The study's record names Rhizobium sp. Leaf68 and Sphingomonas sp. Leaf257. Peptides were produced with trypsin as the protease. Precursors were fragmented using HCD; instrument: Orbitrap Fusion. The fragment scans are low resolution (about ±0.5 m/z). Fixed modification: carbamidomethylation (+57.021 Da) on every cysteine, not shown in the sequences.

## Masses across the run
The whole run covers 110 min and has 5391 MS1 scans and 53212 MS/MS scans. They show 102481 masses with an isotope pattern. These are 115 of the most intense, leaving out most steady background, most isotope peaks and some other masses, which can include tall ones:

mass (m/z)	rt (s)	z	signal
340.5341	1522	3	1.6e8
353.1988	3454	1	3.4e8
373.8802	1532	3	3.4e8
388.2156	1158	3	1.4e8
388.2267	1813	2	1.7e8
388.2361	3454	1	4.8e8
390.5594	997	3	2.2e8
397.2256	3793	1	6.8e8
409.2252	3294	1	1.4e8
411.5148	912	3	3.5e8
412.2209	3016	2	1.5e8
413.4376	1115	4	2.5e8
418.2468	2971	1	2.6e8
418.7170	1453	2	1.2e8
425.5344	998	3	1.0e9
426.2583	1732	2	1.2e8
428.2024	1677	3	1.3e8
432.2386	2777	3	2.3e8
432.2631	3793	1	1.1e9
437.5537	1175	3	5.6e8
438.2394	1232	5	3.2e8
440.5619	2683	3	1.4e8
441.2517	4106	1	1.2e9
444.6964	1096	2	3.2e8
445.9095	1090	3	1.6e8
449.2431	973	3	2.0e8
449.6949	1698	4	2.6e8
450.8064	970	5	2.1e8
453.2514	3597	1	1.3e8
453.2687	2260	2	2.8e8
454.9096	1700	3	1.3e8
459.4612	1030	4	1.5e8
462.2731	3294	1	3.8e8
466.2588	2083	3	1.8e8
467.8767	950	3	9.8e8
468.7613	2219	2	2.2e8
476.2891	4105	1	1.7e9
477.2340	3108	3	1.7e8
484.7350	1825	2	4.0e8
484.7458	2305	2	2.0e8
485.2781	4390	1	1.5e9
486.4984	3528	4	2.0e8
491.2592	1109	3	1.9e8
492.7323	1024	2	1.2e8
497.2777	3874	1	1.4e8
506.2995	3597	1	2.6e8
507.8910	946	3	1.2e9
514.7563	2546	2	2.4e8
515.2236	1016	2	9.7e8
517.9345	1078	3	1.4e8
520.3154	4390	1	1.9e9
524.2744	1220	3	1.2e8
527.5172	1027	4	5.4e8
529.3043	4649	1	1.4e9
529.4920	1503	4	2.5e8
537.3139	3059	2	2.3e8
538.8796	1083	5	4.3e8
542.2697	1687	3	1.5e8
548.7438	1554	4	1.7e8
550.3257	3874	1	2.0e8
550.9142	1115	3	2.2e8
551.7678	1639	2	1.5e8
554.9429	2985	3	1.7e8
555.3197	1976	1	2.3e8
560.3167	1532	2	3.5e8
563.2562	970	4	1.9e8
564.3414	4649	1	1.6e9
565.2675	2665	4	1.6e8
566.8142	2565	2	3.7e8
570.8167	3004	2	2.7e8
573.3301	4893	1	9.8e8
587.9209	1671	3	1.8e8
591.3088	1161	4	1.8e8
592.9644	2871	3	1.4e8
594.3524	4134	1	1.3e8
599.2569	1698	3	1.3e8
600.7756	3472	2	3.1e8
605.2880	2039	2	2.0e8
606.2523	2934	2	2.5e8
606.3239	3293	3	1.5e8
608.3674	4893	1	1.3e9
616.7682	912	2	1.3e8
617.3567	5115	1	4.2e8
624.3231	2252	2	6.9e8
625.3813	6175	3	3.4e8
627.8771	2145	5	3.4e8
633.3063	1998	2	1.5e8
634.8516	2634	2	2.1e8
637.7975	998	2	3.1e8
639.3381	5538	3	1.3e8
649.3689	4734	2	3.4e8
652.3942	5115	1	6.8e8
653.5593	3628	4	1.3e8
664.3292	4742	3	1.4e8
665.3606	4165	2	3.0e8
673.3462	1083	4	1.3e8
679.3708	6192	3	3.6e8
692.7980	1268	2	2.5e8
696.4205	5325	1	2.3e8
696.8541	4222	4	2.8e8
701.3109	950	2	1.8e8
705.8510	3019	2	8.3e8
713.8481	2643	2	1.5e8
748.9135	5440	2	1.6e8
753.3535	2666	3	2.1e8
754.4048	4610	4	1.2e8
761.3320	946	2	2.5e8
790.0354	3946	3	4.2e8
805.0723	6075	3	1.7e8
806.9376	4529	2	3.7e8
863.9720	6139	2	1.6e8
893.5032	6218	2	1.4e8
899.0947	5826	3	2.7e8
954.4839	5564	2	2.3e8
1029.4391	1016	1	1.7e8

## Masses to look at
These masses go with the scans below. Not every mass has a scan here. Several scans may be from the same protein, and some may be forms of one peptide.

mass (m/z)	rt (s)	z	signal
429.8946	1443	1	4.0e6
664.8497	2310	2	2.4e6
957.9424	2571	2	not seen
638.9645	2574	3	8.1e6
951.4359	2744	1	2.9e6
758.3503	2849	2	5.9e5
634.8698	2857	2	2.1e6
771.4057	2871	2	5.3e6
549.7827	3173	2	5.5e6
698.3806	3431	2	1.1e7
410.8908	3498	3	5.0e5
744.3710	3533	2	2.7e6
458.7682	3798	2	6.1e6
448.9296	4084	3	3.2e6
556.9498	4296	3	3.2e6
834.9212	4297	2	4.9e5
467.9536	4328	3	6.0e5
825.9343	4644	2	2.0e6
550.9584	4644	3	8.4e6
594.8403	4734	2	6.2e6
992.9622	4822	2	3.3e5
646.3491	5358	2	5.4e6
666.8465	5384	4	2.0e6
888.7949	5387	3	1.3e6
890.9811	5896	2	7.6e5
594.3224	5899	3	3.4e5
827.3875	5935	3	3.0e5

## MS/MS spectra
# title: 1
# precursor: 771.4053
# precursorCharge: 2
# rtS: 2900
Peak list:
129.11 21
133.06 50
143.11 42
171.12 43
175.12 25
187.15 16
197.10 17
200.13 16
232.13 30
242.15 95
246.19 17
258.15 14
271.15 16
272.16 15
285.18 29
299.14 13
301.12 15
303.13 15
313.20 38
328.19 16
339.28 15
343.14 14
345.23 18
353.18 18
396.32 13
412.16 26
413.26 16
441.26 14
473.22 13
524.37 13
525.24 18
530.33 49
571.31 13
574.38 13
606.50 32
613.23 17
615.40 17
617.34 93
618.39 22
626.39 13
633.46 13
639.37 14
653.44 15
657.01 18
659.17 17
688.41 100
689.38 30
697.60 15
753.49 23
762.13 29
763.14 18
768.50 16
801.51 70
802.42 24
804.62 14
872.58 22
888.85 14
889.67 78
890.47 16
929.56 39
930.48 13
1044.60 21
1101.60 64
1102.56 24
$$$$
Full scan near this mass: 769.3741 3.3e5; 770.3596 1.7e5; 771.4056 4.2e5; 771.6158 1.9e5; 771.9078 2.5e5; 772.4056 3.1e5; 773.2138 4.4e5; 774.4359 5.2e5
Top hit: GLAAQGDGALASGGALGR (0.99)
From: Phosphoenolpyruvate carboxylase (ppc, A0ABU5LMV0, Sphingomonas sanguinis)
Fragment matches: 688.41 is y(8), 242.15 is b(3), 617.34 is y(7), 801.51 is y(9), 1101.60 is y(13), 530.33 is y(6), 171.12 is b(2), 143.11 is a(2), 929.56 is y(11), 313.20 is b(4), 232.13 is y(2), 689.38 is y(8) iso1, 285.18 is a(4), 175.12 is y(1), 1102.56 is y(13) iso1, 802.42 is y(9) iso1, 872.58 is y(10), 618.39 is y(7) iso1, 1044.60 is y(12), 345.23 is y(3), 615.40 is y(14)++, 613.23 is b(7), 328.19 is y(3)-NH3, 441.26 is b(5), 473.22 is y(5), 930.48 is y(11) iso1

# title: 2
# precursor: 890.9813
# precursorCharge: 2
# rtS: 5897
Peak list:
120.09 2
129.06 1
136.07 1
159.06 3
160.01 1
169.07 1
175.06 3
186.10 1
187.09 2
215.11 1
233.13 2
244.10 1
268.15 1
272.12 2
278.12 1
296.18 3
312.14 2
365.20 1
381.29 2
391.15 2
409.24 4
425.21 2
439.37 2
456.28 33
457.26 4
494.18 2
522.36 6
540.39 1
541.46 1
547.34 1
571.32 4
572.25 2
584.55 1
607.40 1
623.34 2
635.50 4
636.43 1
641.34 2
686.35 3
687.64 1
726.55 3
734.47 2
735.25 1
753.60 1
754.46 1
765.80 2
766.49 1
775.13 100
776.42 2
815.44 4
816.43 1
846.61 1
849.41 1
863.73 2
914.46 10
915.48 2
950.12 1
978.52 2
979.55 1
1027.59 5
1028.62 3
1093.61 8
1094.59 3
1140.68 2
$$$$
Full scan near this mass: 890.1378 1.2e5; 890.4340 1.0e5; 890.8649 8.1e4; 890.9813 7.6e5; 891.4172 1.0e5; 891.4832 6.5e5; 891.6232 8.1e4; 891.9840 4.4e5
Top hit: MTPPTILIVEDDPALR (0.99)
From: PhoB family transcriptional regulator (NS258_02965, A0A147JC34, Sphingomonas sanguinis)
Fragment matches: 775.13 is y(14)++, 456.28 is y(4), 914.46 is y(8), 1027.59 is y(9), 409.24 is b(4)-H2O, 571.32 is y(5), 815.44 is y(7), 457.26 is y(4) iso1, 175.06 is y(1), 686.35 is y(6), 1028.62 is y(9) iso1, 915.48 is y(8) iso1, 572.25 is y(5) iso1, 816.43 is y(7) iso1

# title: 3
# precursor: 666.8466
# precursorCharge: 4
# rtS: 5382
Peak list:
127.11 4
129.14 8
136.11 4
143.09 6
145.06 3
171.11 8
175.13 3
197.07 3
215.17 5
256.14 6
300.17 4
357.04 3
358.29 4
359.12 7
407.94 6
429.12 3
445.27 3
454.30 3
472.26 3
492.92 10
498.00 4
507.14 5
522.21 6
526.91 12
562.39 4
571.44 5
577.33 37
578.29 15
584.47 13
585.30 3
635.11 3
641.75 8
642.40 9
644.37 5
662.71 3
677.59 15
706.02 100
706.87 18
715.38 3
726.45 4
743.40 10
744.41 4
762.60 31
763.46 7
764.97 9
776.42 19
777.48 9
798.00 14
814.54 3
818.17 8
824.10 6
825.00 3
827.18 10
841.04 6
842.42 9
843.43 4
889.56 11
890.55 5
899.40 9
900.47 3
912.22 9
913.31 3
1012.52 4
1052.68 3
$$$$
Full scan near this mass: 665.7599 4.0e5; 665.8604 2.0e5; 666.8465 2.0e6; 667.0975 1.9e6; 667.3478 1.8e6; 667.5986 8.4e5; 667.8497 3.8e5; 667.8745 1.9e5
Top hit: GSEVDRVVGLELGADDYLAKPFGTR (0.99)
From: PhoB family transcriptional regulator (NS258_02965, A0A147JC34, Sphingomonas sanguinis)
Fragment matches: 706.02 is y(13)++, 577.33 is y(5), 762.60 is y(14)++, 776.42 is y(7), 677.59 is y(12)++, 578.29 is y(5) iso1, 798.00 is b(16)-H2O++ or y(22)+++, 584.47 is y(10)++, 526.91 is y(9)++, 889.56 is y(8), 743.40 is b(7), 827.18 is y(15)++, 764.97 is y(21)+++, 899.40 is b(9), 842.42 is b(8), 777.48 is y(7) iso1, 912.22 is y(17)++, 641.75 is y(11)++ or y(18)+++, 256.14 is b(3)-H2O, 644.37 is b(6), 571.44 is b(11)++, 890.55 is y(8) iso1, 1012.52 is b(10), 744.41 is b(7) iso1, 843.43 is b(8) iso1, 136.11 is imm Y, 127.11 is b(2)-H2O, 900.47 is b(9) iso1, 445.27 is y(8)++, 715.38 is a(7), 175.13 is y(1), 1052.68 is y(9), 145.06 is b(2)

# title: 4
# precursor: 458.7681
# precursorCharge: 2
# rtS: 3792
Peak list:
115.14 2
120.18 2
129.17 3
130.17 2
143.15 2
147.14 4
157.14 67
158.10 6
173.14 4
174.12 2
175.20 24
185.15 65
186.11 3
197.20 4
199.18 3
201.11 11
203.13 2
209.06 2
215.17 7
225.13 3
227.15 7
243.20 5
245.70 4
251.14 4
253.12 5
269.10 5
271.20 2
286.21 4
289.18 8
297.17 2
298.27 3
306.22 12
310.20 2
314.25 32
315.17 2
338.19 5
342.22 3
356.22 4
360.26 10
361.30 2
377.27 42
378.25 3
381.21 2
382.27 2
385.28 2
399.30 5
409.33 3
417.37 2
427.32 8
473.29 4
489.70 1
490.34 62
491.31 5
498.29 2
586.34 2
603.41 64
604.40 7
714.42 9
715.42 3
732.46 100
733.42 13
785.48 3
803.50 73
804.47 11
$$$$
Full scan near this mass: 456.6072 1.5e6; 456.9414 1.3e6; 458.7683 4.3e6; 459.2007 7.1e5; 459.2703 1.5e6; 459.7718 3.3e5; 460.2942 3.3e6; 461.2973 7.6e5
Top hit: IAELLAMR (0.99)
From: Phosphoenolpyruvate carboxylase (ppc, A0ABU5LMV0, Sphingomonas sanguinis)
Fragment matches: 732.46 is y(6), 803.50 is y(7), 157.14 is a(2) or y(1)-H2O, 185.15 is b(2), 603.41 is y(5), 490.34 is y(4), 377.27 is y(3), 314.25 is b(3), 175.20 is y(1), 733.42 is y(6) iso1, 306.22 is y(2), 804.47 is y(7) iso1, 360.26 is y(3)-NH3, 714.42 is y(6)-H2O, 427.32 is b(4), 289.18 is y(2)-NH3, 604.40 is y(5) iso1, 491.31 is y(4) iso1, 399.30 is a(4), 473.29 is y(4)-NH3, 245.70 is y(4)++, 286.21 is a(3), 409.33 is b(4)-H2O, 785.48 is y(7)-H2O, 378.25 is y(3) iso1, 361.30 is y(3)-NH3 iso1

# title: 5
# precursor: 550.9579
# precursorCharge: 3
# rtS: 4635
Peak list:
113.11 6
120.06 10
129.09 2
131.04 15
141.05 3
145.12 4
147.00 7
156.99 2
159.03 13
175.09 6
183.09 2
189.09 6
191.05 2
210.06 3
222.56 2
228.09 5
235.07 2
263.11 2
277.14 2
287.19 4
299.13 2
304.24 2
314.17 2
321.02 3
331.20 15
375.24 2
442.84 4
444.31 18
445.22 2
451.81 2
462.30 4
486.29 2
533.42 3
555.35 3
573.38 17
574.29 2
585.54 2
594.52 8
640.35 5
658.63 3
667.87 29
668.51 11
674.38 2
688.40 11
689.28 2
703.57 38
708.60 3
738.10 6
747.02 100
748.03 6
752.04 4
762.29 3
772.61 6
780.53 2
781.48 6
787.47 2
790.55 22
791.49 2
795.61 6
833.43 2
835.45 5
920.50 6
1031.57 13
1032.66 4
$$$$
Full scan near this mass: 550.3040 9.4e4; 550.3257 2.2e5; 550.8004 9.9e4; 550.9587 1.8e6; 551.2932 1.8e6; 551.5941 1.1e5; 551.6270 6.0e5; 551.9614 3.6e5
Top hit: ASSAFRPVFDELGVR (0.99)
From: a variant or close relative of Phosphoenolpyruvate carboxylase (ppc, A0ABU5LMV0, Sphingomonas sanguinis)
Fragment matches: 747.02 is y(13)++, 703.57 is y(12)++, 667.87 is y(11)++, 790.55 is y(14)++, 444.31 is y(4), 573.38 is y(5), 131.04 is a(2), 331.20 is y(3), 159.03 is b(2), 1031.57 is y(9), 688.40 is y(6), 120.06 is imm F, 594.52 is y(10)++, 175.09 is y(1), 228.09 is b(3)-H2O, 835.45 is y(7), 287.19 is y(5)++, 1032.66 is y(9) iso1, 555.35 is y(5)-H2O, 141.05 is b(2)-H2O, 574.29 is y(5) iso1, 314.17 is y(3)-NH3, 299.13 is b(4)-H2O, 445.22 is y(4) iso1, 689.28 is y(6) iso1

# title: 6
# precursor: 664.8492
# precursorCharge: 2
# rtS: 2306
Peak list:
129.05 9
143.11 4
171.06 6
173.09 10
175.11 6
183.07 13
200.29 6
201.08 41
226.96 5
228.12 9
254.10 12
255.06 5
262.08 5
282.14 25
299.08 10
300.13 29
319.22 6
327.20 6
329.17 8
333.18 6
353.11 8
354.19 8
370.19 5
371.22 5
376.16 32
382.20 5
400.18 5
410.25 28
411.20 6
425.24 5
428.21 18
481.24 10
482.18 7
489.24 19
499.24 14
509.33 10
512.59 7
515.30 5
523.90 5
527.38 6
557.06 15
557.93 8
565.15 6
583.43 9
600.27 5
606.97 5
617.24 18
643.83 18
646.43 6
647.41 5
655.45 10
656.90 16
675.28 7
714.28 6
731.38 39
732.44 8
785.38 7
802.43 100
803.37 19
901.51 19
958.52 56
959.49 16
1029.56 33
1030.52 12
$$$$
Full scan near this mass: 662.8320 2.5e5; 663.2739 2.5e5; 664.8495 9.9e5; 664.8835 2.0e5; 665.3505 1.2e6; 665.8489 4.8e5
Top hit: EAVAGVANQLGGSR (0.99)
From: Carbohydrate porin (N4G62_10310, A0ABU5LR45, Sphingomonas sanguinis)
Fragment matches: 802.43 is y(8), 958.52 is y(10), 201.08 is b(2), 731.38 is y(7), 1029.56 is y(11), 376.16 is y(4), 300.13 is b(3), 410.25 is b(5)-H2O, 282.14 is b(3)-H2O, 489.24 is y(5), 803.37 is y(8) iso1, 901.51 is y(9), 617.24 is y(6), 428.21 is b(5), 959.49 is y(10) iso1, 499.24 is a(6), 183.07 is b(2)-H2O, 1030.52 is y(11) iso1, 173.09 is a(2), 509.33 is b(6)-H2O, 732.44 is y(7) iso1, 353.11 is b(4)-H2O, 785.38 is y(8)-NH3, 175.11 is y(1), 527.38 is b(6), 714.28 is y(7)-NH3, 319.22 is y(3), 371.22 is b(4), 262.08 is y(2), 400.18 is a(5), 515.30 is y(11)++

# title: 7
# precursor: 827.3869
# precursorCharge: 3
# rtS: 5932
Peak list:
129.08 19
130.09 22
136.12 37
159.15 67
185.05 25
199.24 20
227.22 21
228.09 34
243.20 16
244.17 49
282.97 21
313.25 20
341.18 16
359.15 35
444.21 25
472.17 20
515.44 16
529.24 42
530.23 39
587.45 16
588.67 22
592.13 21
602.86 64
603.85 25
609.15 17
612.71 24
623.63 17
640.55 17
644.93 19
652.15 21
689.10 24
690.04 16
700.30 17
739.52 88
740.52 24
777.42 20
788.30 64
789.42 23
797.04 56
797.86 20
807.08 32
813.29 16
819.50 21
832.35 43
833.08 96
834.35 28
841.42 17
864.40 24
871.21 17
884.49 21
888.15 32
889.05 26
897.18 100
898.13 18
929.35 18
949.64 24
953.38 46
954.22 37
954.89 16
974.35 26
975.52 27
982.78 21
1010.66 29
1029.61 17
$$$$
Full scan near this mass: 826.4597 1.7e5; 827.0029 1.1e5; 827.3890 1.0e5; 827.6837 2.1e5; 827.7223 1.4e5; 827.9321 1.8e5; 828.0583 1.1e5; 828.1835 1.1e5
Top hit: none found

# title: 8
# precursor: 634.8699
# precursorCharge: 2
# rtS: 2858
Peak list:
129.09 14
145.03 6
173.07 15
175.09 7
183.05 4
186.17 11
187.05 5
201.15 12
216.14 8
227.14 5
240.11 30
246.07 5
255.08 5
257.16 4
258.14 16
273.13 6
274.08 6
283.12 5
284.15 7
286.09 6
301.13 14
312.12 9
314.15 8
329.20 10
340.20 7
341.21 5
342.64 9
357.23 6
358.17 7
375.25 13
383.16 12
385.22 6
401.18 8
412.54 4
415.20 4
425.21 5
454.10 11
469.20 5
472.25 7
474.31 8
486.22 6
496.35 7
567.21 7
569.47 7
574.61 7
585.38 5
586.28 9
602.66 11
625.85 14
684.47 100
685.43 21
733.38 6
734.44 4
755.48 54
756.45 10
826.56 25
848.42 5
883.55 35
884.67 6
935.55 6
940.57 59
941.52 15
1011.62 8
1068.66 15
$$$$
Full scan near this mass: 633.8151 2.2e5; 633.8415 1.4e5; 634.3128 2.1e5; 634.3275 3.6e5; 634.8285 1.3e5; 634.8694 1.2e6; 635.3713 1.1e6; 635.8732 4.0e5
Top hit: LSGAGGAAPIVTVR (0.99)
From: PhoB family transcriptional regulator (NS258_02965, A0A147JC34, Sphingomonas sanguinis)
Fragment matches: 684.47 is y(6), 940.57 is y(10), 755.48 is y(7), 883.55 is y(9), 240.11 is b(3)-H2O, 826.56 is y(8), 685.43 is y(6) iso1, 258.14 is b(3), 173.07 is a(2), 1068.66 is y(12), 941.52 is y(10) iso1, 301.13 is a(4), 625.85 is precursor-H2O++, 375.25 is y(3), 201.15 is b(2), 329.20 is b(4), 756.45 is y(7) iso1, 1011.62 is y(11), 474.31 is y(4), 175.09 is y(1), 567.21 is b(8)-H2O, 496.35 is b(7)-H2O, 274.08 is y(2), 884.67 is y(9) iso1, 357.23 is y(3)-H2O, 585.38 is b(8), 425.21 is b(6)-H2O, 257.16 is y(2)-NH3, 183.05 is b(2)-H2O, 415.20 is a(6)

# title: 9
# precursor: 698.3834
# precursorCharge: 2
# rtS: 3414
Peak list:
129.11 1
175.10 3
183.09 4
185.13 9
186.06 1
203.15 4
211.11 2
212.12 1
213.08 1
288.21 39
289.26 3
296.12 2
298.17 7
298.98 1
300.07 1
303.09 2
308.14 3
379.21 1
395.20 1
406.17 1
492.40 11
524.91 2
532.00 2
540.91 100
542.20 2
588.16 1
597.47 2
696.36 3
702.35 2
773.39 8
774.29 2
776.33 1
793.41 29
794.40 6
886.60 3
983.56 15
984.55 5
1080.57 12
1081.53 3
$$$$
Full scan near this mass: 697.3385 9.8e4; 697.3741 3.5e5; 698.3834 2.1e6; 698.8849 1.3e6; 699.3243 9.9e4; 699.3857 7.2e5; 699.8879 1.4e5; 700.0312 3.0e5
Top hit: TTLPPIANNADIR (0.99)
From: Phosphoenolpyruvate carboxylase (ppc, A0ABU5LMV0, Sphingomonas sanguinis)
Fragment matches: 540.91 is y(10)++, 288.21 is y(2) or a(3), 983.56 is y(9), 1080.57 is y(10), 492.40 is y(9)++ or b(5)-H2O, 185.13 is b(2)-H2O, 773.39 is y(7), 298.17 is b(3)-H2O, 984.55 is y(9) iso1, 203.15 is b(2), 886.60 is y(8), 1081.53 is y(10) iso1, 702.35 is y(6), 774.29 is y(7) iso1, 395.20 is b(4)-H2O

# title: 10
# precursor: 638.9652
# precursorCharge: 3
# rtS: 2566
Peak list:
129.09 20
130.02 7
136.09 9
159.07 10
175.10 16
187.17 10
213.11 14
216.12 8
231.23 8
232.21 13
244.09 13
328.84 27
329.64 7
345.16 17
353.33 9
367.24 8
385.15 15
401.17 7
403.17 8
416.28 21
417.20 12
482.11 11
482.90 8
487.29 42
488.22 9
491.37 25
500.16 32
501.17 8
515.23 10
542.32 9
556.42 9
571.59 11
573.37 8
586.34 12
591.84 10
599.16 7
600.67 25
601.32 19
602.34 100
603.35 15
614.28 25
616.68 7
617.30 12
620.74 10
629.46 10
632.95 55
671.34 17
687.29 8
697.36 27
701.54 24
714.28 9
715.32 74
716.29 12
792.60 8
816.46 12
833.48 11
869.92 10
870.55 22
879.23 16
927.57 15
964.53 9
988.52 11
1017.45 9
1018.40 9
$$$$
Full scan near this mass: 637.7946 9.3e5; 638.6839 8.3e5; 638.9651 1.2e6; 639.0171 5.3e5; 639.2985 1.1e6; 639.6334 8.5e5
Top hit: DAGRDVTPDGDDVDAAIGR (0.99)
From: Phosphoenolpyruvate carboxylase (ppc, A0ABU5LMV0, Sphingomonas sanguinis)
Fragment matches: 602.34 is y(6), 715.32 is b(7), 632.95 is precursor-H2O+++, 487.29 is y(5), 697.36 is b(7)-H2O, 600.67 is y(12)++ or y(18)+++, 614.28 is b(6), 416.28 is y(4), 345.16 is y(3), 175.10 is y(1), 603.35 is y(6) iso1, 244.09 is b(3), 232.21 is y(2), 816.46 is y(8), 716.29 is b(7) iso1, 988.52 is y(10), 833.48 is b(17)-H2O++, 187.17 is b(2), 159.07 is a(2), 515.23 is b(5), 488.22 is y(5) iso1, 687.29 is a(7), 216.12 is a(3)

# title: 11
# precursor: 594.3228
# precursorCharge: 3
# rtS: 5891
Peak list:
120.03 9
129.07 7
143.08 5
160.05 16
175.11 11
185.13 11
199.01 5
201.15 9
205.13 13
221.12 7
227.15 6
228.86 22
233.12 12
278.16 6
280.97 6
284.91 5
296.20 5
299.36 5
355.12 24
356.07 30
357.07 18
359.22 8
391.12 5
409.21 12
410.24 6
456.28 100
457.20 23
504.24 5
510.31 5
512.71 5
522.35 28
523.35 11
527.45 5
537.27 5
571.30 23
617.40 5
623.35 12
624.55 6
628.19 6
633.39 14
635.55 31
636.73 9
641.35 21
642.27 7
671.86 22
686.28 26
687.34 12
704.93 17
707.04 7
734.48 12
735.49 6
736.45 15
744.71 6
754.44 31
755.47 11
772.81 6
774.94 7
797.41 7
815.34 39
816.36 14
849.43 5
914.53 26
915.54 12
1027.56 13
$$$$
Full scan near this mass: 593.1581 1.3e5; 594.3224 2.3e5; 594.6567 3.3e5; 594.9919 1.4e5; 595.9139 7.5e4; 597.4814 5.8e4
Same neutral mass as scan 2, at another charge and at about the same time. Shared peaks include scan 2's y(1), y(4), y(5), y(6), y(7), y(8), y(9) and y(14)++.
Top hit: MTPPTILIVEDDPALR (0.99)
From: PhoB family transcriptional regulator (NS258_02965, A0A147JC34, Sphingomonas sanguinis)
Fragment matches: 456.28 is y(4), 815.34 is y(7), 754.44 is b(7), 914.53 is y(8), 686.28 is y(6), 457.20 is y(4) iso1, 571.30 is y(5), 228.86 is y(4)++, 641.35 is b(6), 736.45 is b(7)-H2O, 816.36 is y(7) iso1, 205.13 is a(2), 1027.56 is y(9), 409.21 is b(4)-H2O, 233.12 is b(2), 687.34 is y(6) iso1, 915.54 is y(8) iso1, 623.35 is b(6)-H2O, 755.47 is b(7) iso1, 175.11 is y(1), 359.22 is y(3), 642.27 is b(6) iso1, 797.41 is y(7)-H2O, 774.94 is y(14)++, 510.31 is b(5)-H2O

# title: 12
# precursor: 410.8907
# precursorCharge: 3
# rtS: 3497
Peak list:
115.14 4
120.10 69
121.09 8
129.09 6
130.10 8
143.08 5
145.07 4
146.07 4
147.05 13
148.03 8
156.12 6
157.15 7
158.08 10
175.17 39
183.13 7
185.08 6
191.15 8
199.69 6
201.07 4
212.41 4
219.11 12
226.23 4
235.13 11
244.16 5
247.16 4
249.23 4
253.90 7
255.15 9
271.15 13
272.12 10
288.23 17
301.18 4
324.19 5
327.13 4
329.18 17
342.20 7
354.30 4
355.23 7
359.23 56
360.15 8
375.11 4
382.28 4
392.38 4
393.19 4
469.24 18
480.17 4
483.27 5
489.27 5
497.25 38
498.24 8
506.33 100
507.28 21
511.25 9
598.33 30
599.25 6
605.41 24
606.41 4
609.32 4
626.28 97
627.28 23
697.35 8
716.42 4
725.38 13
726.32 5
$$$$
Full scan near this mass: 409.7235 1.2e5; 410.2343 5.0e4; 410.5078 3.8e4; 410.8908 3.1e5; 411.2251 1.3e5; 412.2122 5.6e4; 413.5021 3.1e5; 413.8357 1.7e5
Top hit: DRGPAEVFALR (0.99)
From: Carbohydrate porin (N4G62_10310, A0ABU5LR45, Sphingomonas sanguinis)
Fragment matches: 506.33 is y(4), 626.28 is b(6), 120.10 is imm F, 359.23 is y(3), 175.17 is y(1), 497.25 is b(5), 605.41 is y(5), 627.28 is b(6) iso1, 507.28 is y(4) iso1, 288.23 is y(2), 329.18 is b(3), 725.38 is b(7), 271.15 is y(2)-NH3, 158.08 is y(1)-NH3, 255.15 is b(2)-NH3, 360.15 is y(3) iso1, 498.24 is b(5) iso1, 342.20 is y(3)-NH3, 157.15 is y(1)-H2O, 489.27 is y(4)-NH3, 726.32 is b(7) iso1, 244.16 is a(2), 606.41 is y(5) iso1, 249.23 is b(5)++, 301.18 is a(3)

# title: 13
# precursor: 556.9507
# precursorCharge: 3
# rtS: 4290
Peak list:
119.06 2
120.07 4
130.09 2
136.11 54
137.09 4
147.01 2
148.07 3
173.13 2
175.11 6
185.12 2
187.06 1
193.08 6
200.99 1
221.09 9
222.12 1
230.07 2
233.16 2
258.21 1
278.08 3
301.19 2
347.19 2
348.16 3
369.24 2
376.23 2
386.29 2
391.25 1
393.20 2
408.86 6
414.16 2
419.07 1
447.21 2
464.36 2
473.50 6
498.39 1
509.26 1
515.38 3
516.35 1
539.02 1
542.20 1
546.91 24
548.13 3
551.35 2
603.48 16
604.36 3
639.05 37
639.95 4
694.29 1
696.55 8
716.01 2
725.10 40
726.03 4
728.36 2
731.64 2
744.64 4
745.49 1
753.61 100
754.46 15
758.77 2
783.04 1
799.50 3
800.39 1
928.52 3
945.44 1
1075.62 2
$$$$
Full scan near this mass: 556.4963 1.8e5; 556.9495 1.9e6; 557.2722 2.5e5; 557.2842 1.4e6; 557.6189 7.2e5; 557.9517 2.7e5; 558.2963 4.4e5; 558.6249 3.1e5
Top hit: YGGDALFEATEAIRR (0.99)
From: Phosphoenolpyruvate carboxylase (ppc, A0ABU5LMV0, Sphingomonas sanguinis)
Fragment matches: 753.61 is y(14)++, 136.11 is imm Y, 725.10 is y(13)++, 639.05 is y(11)++, 546.91 is y(9)++, 603.48 is y(10)++, 221.09 is b(2), 696.55 is y(12)++, 175.11 is y(1), 408.86 is y(7)++, 193.08 is a(2), 473.50 is y(8)++, 120.07 is imm F, 928.52 is y(8)-NH3, 515.38 is y(4), 799.50 is y(7)-NH3, 278.08 is b(3), 728.36 is y(6)-NH3, 393.20 is b(4), 800.39 is y(7)-NH3 iso1

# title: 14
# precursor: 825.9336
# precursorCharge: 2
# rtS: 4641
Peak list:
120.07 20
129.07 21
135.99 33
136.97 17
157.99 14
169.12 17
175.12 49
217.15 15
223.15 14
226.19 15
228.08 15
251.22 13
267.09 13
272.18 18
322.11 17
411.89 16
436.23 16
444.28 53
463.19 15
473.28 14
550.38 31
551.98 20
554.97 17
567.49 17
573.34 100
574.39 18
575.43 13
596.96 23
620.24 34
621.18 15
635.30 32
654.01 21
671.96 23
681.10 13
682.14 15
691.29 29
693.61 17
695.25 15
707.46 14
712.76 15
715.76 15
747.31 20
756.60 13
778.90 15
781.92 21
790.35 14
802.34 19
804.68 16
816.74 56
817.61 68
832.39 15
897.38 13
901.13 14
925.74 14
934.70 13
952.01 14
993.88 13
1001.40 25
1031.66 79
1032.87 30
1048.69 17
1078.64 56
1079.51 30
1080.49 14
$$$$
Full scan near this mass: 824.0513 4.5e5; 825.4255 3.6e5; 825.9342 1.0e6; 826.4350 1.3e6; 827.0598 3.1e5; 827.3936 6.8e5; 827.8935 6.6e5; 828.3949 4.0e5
The same neutral mass as scan 5, at another charge and at about the same time. Shared peaks include that scan's y(1), y(4), y(5) and y(9).
Top hit: ASSAFRPVFDELGVR (0.99)
From: a variant or close relative of Phosphoenolpyruvate carboxylase (ppc, A0ABU5LMV0, Sphingomonas sanguinis)
Fragment matches: 573.34 is y(5), 1031.66 is y(9), 816.74 is precursor-H2O++, 1078.64 is b(10), 444.28 is y(4), 175.12 is y(1), 620.24 is b(6), 1079.51 is b(10) iso1, 120.07 is imm F, 574.39 is y(5) iso1, 436.23 is a(5), 621.18 is b(6) iso1, 228.08 is b(3)-H2O, 934.70 is y(8)

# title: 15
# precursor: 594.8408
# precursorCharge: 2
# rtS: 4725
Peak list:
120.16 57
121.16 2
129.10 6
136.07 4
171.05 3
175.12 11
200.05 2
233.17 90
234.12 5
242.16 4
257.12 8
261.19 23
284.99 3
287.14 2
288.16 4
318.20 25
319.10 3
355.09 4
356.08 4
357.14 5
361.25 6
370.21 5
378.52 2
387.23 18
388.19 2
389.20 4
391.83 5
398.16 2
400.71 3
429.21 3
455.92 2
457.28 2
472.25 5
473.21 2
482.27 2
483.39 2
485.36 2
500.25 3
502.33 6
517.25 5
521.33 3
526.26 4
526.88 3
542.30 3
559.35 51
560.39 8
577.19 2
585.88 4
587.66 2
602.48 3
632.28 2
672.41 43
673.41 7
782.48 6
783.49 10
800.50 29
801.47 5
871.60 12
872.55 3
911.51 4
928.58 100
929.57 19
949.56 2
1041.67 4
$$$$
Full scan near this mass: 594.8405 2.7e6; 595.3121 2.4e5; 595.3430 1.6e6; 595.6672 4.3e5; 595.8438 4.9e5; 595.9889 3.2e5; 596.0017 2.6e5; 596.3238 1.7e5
Top hit: FLGAQLGDVIR (0.99)
From: Phosphoenolpyruvate carboxylase (ppc, A0ABU5LMV0, Sphingomonas sanguinis)
Fragment matches: 928.58 is y(9), 233.17 is a(2), 559.35 is y(5), 672.41 is y(6), 800.50 is y(7), 318.20 is b(3), 261.19 is b(2), 929.57 is y(9) iso1, 387.23 is y(3), 871.60 is y(8), 175.12 is y(1), 783.49 is y(7)-NH3, 560.39 is y(5) iso1, 673.41 is y(6) iso1, 502.33 is y(4), 361.25 is a(4), 782.48 is y(7)-H2O, 370.21 is y(3)-NH3, 801.47 is y(7) iso1, 517.25 is b(5), 288.16 is y(2), 911.51 is y(9)-NH3, 585.88 is precursor-H2O++, 389.20 is b(4), 1041.67 is y(10), 872.55 is y(8) iso1, 521.33 is y(10)++, 500.25 is b(5)-NH3, 542.30 is y(5)-NH3, 485.36 is y(4)-NH3, 388.19 is y(3) iso1

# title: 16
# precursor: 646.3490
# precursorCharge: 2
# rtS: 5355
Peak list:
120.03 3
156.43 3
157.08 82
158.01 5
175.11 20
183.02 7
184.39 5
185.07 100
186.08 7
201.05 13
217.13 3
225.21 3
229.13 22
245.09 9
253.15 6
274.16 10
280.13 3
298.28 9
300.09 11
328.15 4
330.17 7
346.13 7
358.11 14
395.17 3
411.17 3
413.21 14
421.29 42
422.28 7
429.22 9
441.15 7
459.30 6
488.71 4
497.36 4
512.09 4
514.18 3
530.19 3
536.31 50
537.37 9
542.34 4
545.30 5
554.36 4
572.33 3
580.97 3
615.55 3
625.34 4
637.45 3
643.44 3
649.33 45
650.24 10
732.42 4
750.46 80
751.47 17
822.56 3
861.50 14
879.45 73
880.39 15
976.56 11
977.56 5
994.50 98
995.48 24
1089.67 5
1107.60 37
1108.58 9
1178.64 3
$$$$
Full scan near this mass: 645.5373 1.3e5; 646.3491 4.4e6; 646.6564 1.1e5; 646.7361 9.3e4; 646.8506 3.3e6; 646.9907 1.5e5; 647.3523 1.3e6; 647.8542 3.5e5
Top hit: LALDETLDFVR (0.99)
From: Phosphoenolpyruvate carboxylase (ppc, A0ABU5LMV0, Sphingomonas sanguinis)
Fragment matches: 185.07 is b(2), 994.50 is y(8), 157.08 is a(2) or y(1)-H2O, 750.46 is y(6), 879.45 is y(7), 536.31 is y(4), 649.33 is y(5), 421.29 is y(3), 1107.60 is y(9), 995.48 is y(8) iso1, 175.11 is y(1), 751.47 is y(6) iso1, 880.39 is y(7) iso1, 413.21 is b(4), 861.50 is y(7)-H2O, 976.56 is y(8)-H2O, 274.16 is y(2), 650.24 is y(5) iso1, 298.28 is b(3), 1108.58 is y(9) iso1, 537.37 is y(4) iso1, 422.28 is y(3) iso1, 542.34 is b(5), 625.34 is b(6)-H2O, 554.36 is y(9)++, 732.42 is y(6)-H2O, 1178.64 is y(10), 637.45 is precursor-H2O++, 643.44 is b(6), 395.17 is b(4)-H2O, 280.13 is b(3)-H2O, 120.03 is imm F

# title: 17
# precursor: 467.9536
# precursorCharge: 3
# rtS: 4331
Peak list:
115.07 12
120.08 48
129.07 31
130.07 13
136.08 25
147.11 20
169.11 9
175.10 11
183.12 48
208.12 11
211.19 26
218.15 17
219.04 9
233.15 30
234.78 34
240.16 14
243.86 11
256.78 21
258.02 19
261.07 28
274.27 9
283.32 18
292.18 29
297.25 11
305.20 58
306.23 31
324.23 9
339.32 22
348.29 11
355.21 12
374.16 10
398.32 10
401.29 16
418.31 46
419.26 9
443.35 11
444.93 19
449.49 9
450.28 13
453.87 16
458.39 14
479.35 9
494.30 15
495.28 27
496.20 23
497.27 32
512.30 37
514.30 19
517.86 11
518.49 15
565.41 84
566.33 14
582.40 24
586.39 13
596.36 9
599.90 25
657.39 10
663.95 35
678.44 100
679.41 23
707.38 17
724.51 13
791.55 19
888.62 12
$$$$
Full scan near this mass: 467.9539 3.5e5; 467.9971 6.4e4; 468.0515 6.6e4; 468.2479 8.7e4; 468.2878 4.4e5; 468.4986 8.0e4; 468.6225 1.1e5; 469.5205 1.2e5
Top hit: QKSAVPIIFISAK (0.99)
From: PhoB family transcriptional regulator (NS258_02965, A0A147JC34, Sphingomonas sanguinis)
Fragment matches: 678.44 is y(6), 565.41 is y(5), 305.20 is y(3), 120.08 is imm F, 418.31 is y(4), 497.27 is b(5)-NH3, 129.07 is y(1)-H2O or b(2)++, 679.41 is y(6) iso1, 147.11 is y(1), 514.30 is b(5), 444.93 is y(8)++, 791.55 is y(7), 283.32 is y(5)++, 218.15 is y(2), 401.29 is y(4)-NH3, 494.30 is y(9)++, 240.16 is b(2)-NH3, 566.33 is y(5) iso1, 724.51 is b(7), 888.62 is y(8), 208.12 is b(4)++

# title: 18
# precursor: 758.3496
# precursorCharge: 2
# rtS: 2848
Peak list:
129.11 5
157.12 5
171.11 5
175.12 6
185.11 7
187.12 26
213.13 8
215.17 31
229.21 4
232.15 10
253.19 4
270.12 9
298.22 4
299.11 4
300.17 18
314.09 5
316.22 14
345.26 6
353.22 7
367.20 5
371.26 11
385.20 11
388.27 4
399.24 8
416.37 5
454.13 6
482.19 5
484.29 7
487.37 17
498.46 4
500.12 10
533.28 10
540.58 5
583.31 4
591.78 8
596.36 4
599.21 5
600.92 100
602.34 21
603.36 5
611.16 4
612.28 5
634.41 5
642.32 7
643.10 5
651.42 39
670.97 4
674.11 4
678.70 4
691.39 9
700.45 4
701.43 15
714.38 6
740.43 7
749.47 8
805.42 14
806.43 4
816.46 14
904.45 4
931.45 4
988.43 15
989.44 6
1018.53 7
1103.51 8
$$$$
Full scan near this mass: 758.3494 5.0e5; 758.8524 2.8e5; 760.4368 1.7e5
Against scan 10, the neutral mass is about 399.19 Da lighter. Shared peaks include that scan's y(1), y(2), y(3), y(4), y(5), y(6), y(8) and y(10). Shifted by that mass: scan 10's b(6) to 215.17 (b(2) here), b(7) to 316.22 (b(3) here).
Top hit: DVTPDGDDVDAAIGR (0.99)
From: Phosphoenolpyruvate carboxylase (ppc, A0ABU5LMV0, Sphingomonas sanguinis)
Fragment matches: 600.92 is y(12)++, 651.42 is y(13)++, 215.17 is b(2), 187.12 is a(2), 602.34 is y(6), 487.37 is y(5), 988.43 is y(10), 701.43 is y(7), 816.46 is y(8), 316.22 is b(3), 385.20 is a(4), 232.15 is y(2), 1103.51 is y(11), 591.78 is y(12)-H2O++, 749.47 is precursor-H2O++, 399.24 is y(4)-NH3, 345.26 is y(3), 175.12 is y(1), 989.44 is y(10) iso1, 603.36 is y(6) iso1, 416.37 is y(4), 157.12 is y(1)-H2O, 298.22 is b(3)-H2O, 931.45 is y(9), 700.45 is b(7)

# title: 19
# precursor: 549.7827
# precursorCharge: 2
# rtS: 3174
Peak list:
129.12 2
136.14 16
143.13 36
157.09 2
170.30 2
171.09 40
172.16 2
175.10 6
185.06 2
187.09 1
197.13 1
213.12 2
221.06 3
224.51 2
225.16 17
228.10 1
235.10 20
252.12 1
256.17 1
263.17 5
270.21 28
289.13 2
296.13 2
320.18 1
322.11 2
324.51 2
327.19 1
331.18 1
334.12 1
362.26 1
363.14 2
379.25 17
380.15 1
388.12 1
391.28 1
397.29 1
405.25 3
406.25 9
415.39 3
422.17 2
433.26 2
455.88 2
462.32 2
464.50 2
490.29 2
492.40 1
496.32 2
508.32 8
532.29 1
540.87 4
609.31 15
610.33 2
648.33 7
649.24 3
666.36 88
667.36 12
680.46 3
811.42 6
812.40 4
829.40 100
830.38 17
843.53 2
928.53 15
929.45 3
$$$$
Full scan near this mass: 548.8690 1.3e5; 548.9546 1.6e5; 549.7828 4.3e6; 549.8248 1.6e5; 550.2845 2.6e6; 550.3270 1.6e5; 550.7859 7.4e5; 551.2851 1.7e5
Top hit: GLVYGTEGFR (0.99)
From: a variant or close relative of Phosphoenolpyruvate carboxylase (ppc, A0ABU5LMV0, Sphingomonas sanguinis)
Fragment matches: 829.40 is y(7), 666.36 is y(6), 171.09 is b(2), 143.13 is a(2), 270.21 is b(3), 830.38 is y(7) iso1, 379.25 is y(3), 136.14 is imm Y, 609.31 is y(5), 928.53 is y(8), 667.36 is y(6) iso1, 406.25 is y(7)-H2O++, 508.32 is y(4), 648.33 is y(6)-H2O, 811.42 is y(7)-H2O, 175.10 is y(1), 540.87 is precursor-H2O++, 929.45 is y(8) iso1, 405.25 is a(4), 455.88 is y(8)-H2O++, 322.11 is y(2), 462.32 is a(5), 610.33 is y(5) iso1, 433.26 is b(4), 380.15 is y(3) iso1

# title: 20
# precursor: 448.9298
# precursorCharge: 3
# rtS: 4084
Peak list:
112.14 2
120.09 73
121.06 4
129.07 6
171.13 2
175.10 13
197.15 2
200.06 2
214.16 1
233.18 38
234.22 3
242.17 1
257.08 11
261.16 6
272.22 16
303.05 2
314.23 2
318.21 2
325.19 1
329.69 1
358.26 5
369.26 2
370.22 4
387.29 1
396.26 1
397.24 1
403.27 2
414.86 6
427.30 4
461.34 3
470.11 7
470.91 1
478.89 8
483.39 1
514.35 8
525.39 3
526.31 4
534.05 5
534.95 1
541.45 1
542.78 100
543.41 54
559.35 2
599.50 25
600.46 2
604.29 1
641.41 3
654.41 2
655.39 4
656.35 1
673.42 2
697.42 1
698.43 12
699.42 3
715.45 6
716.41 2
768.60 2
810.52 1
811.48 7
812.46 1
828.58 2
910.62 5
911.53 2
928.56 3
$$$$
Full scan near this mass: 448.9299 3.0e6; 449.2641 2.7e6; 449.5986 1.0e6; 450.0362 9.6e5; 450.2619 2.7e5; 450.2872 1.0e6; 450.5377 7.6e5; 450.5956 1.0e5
Against scan 15, the neutral mass is about 156.10 Da heavier. The peaks in common include that scan's b(2) and y(1). Shifted by that mass, divided by the ion's charge: scan 15's y(3) to 543.41 (y(4) here), y(5) to 715.45 (y(6) here), y(6) to 828.58 (y(7) here), y(10)++ to 599.50 (y(11)++ here).
Top hit: FLGAQLGDVIRR (0.99)
From: Phosphoenolpyruvate carboxylase (ppc, A0ABU5LMV0, Sphingomonas sanguinis)
Fragment matches: 542.78 is y(10)++, 120.09 is imm F, 543.41 is y(4), 233.18 is a(2), 599.50 is y(11)++, 272.22 is y(4)++, 175.10 is y(1), 698.43 is y(6)-NH3, 514.35 is y(9)++, 478.89 is y(8)++, 811.48 is y(7)-NH3, 414.86 is y(7)++, 261.16 is b(2), 715.45 is y(6), 358.26 is y(6)++, 427.30 is y(3)-NH3, 526.31 is y(4)-NH3, 525.39 is y(4)-H2O, 699.42 is y(6)-NH3 iso1, 641.41 is y(5)-NH3, 828.58 is y(7), 314.23 is y(2)-NH3, 716.41 is y(6) iso1, 812.46 is y(7)-NH3 iso1

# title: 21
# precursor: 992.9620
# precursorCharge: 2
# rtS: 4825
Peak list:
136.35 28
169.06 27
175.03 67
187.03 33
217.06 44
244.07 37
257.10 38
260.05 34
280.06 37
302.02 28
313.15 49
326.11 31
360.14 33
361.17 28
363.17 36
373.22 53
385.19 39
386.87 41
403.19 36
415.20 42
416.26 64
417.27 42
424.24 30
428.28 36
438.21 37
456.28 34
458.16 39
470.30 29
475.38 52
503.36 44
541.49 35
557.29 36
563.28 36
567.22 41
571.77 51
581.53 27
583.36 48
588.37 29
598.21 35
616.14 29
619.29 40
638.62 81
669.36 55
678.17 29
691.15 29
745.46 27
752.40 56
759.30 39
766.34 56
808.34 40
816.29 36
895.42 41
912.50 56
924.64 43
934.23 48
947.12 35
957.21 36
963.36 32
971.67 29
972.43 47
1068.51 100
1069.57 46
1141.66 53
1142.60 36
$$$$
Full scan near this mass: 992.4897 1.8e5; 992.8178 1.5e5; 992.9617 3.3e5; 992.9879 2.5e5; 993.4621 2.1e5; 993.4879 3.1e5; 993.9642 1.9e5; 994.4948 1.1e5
Top hit: VGVSDGSIEPYDFTDIDR (0.85); none of these (0.15)
From: Carbohydrate porin (N4G62_10310, A0ABU5LR45, Sphingomonas sanguinis)
Fragment matches: 175.03 is y(1), 766.34 is y(6), 1141.66 is y(9), 619.29 is y(5), 458.16 is b(5), 1142.60 is y(9) iso1, 403.19 is y(3), 136.35 is imm Y

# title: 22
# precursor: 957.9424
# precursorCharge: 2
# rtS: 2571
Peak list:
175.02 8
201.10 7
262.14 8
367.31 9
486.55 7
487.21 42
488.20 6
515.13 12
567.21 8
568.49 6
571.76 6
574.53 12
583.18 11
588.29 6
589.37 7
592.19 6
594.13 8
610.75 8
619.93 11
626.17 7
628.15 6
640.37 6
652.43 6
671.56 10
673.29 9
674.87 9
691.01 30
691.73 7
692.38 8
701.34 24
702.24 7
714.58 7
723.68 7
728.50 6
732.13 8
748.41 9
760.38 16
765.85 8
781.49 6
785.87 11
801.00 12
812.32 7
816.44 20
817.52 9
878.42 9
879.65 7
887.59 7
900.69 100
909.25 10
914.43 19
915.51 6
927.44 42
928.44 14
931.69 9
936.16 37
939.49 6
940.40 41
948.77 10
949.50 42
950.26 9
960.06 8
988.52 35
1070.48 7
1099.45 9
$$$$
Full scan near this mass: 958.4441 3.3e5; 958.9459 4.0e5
The same neutral mass as scan 10, in a different charge state and at about the same time. Shared peaks include scan 10's b(5), y(1), y(5), y(8) and y(10).
Top hit: DAGRDVTPDGDDVDAAIGR (0.99)
From: Phosphoenolpyruvate carboxylase (ppc, A0ABU5LMV0, Sphingomonas sanguinis)
Fragment matches: 900.69 is y(18)++, 927.44 is b(9), 487.21 is y(5), 988.52 is y(10), 701.34 is y(7), 816.44 is y(8), 914.43 is y(9)-NH3, 928.44 is b(9) iso1, 515.13 is b(5), 785.87 is b(16)++, 948.77 is precursor-H2O++, 1099.45 is b(11), 817.52 is y(8) iso1, 175.02 is y(1), 812.32 is b(8), 702.24 is y(7) iso1, 488.20 is y(5) iso1, 915.51 is y(9)-NH3 iso1

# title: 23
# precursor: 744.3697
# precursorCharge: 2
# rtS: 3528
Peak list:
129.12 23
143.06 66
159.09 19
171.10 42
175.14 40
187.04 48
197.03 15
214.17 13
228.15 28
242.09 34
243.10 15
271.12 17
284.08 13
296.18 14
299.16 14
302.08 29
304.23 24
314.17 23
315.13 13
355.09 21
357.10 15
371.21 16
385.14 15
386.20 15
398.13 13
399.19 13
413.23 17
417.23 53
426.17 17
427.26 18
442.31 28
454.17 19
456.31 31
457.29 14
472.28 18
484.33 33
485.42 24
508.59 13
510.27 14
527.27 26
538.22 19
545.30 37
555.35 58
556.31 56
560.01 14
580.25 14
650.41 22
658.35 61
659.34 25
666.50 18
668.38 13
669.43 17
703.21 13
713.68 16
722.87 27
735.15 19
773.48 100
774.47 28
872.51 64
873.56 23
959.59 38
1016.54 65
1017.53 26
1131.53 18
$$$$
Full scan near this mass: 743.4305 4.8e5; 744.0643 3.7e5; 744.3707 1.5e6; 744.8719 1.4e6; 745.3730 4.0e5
Top hit: GLGEDGSVDLQLER (0.99)
From: Phosphoenolpyruvate carboxylase (ppc, A0ABU5LMV0, Sphingomonas sanguinis)
Fragment matches: 773.48 is y(6), 143.06 is a(2), 1016.54 is y(9), 872.51 is y(7), 658.35 is y(5), 417.23 is y(3), 171.10 is b(2), 175.14 is y(1), 959.59 is y(8), 545.30 is y(4), 228.15 is b(3), 774.47 is y(6) iso1, 527.27 is y(4)-H2O, 1017.53 is y(9) iso1, 304.23 is y(2), 873.56 is y(7) iso1, 454.17 is b(5)-H2O, 1131.53 is y(10), 472.28 is b(5), 357.10 is b(4)

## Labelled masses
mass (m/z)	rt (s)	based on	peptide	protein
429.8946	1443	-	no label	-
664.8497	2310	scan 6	EAVAGVANQLGGSR	Carbohydrate porin (A0ABU5LR45)
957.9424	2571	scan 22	DAGRDVTPDGDDVDAAIGR	ppc
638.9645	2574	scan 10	DAGRDVTPDGDDVDAAIGR	ppc
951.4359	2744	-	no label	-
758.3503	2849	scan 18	DVTPDGDDVDAAIGR	ppc
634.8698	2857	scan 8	LSGAGGAAPIVTVR	PhoB family transcriptional regulator (A0A147JC34)
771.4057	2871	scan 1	GLAAQGDGALASGGALGR	ppc
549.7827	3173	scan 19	GLVYGTEGFR	a variant or close relative of ppc
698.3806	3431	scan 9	TTLPPIANNADIR	ppc
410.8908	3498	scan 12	DRGPAEVFALR	Carbohydrate porin (A0ABU5LR45)
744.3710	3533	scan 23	GLGEDGSVDLQLER	ppc
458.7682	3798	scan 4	IAELLAMR	ppc
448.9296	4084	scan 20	FLGAQLGDVIRR	ppc
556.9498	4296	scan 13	YGGDALFEATEAIRR	ppc
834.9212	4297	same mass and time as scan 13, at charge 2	YGGDALFEATEAIRR	ppc
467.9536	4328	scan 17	QKSAVPIIFISAK	PhoB family transcriptional regulator (A0A147JC34)
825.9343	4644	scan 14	ASSAFRPVFDELGVR	a variant or close relative of ppc
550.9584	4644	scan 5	ASSAFRPVFDELGVR	a variant or close relative of ppc
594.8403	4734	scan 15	FLGAQLGDVIR	ppc
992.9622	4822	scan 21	VGVSDGSIEPYDFTDIDR	Carbohydrate porin (A0ABU5LR45)
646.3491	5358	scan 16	LALDETLDFVR	ppc
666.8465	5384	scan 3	GSEVDRVVGLELGADDYLAKPFGTR	PhoB family transcriptional regulator (A0A147JC34)
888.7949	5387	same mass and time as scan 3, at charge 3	GSEVDRVVGLELGADDYLAKPFGTR	PhoB family transcriptional regulator (A0A147JC34)
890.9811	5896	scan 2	MTPPTILIVEDDPALR	PhoB family transcriptional regulator (A0A147JC34)
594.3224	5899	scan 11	MTPPTILIVEDDPALR	PhoB family transcriptional regulator (A0A147JC34)
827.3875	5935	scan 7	no label	-

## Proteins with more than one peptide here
- Scans 1, 4, 5, 9, 10, 13, 14, 15, 16, 18, 19, 20, 22 and 23: 12 peptides of Phosphoenolpyruvate carboxylase (ppc, A0ABU5LMV0, Sphingomonas sanguinis) or of its close relatives.
- Scans 2, 3, 8, 11 and 17: 4 peptides of PhoB family transcriptional regulator (NS258_02965, A0A147JC34, Sphingomonas sanguinis). These scans cover residues 1-16, 71-108 and 210-223 of its 236 residues.
- Scans 6, 12 and 21: 3 peptides of Carbohydrate porin (N4G62_10310, A0ABU5LR45, Sphingomonas sanguinis). These scans cover residues 135-148, 316-333 and 422-432 of its 437 residues.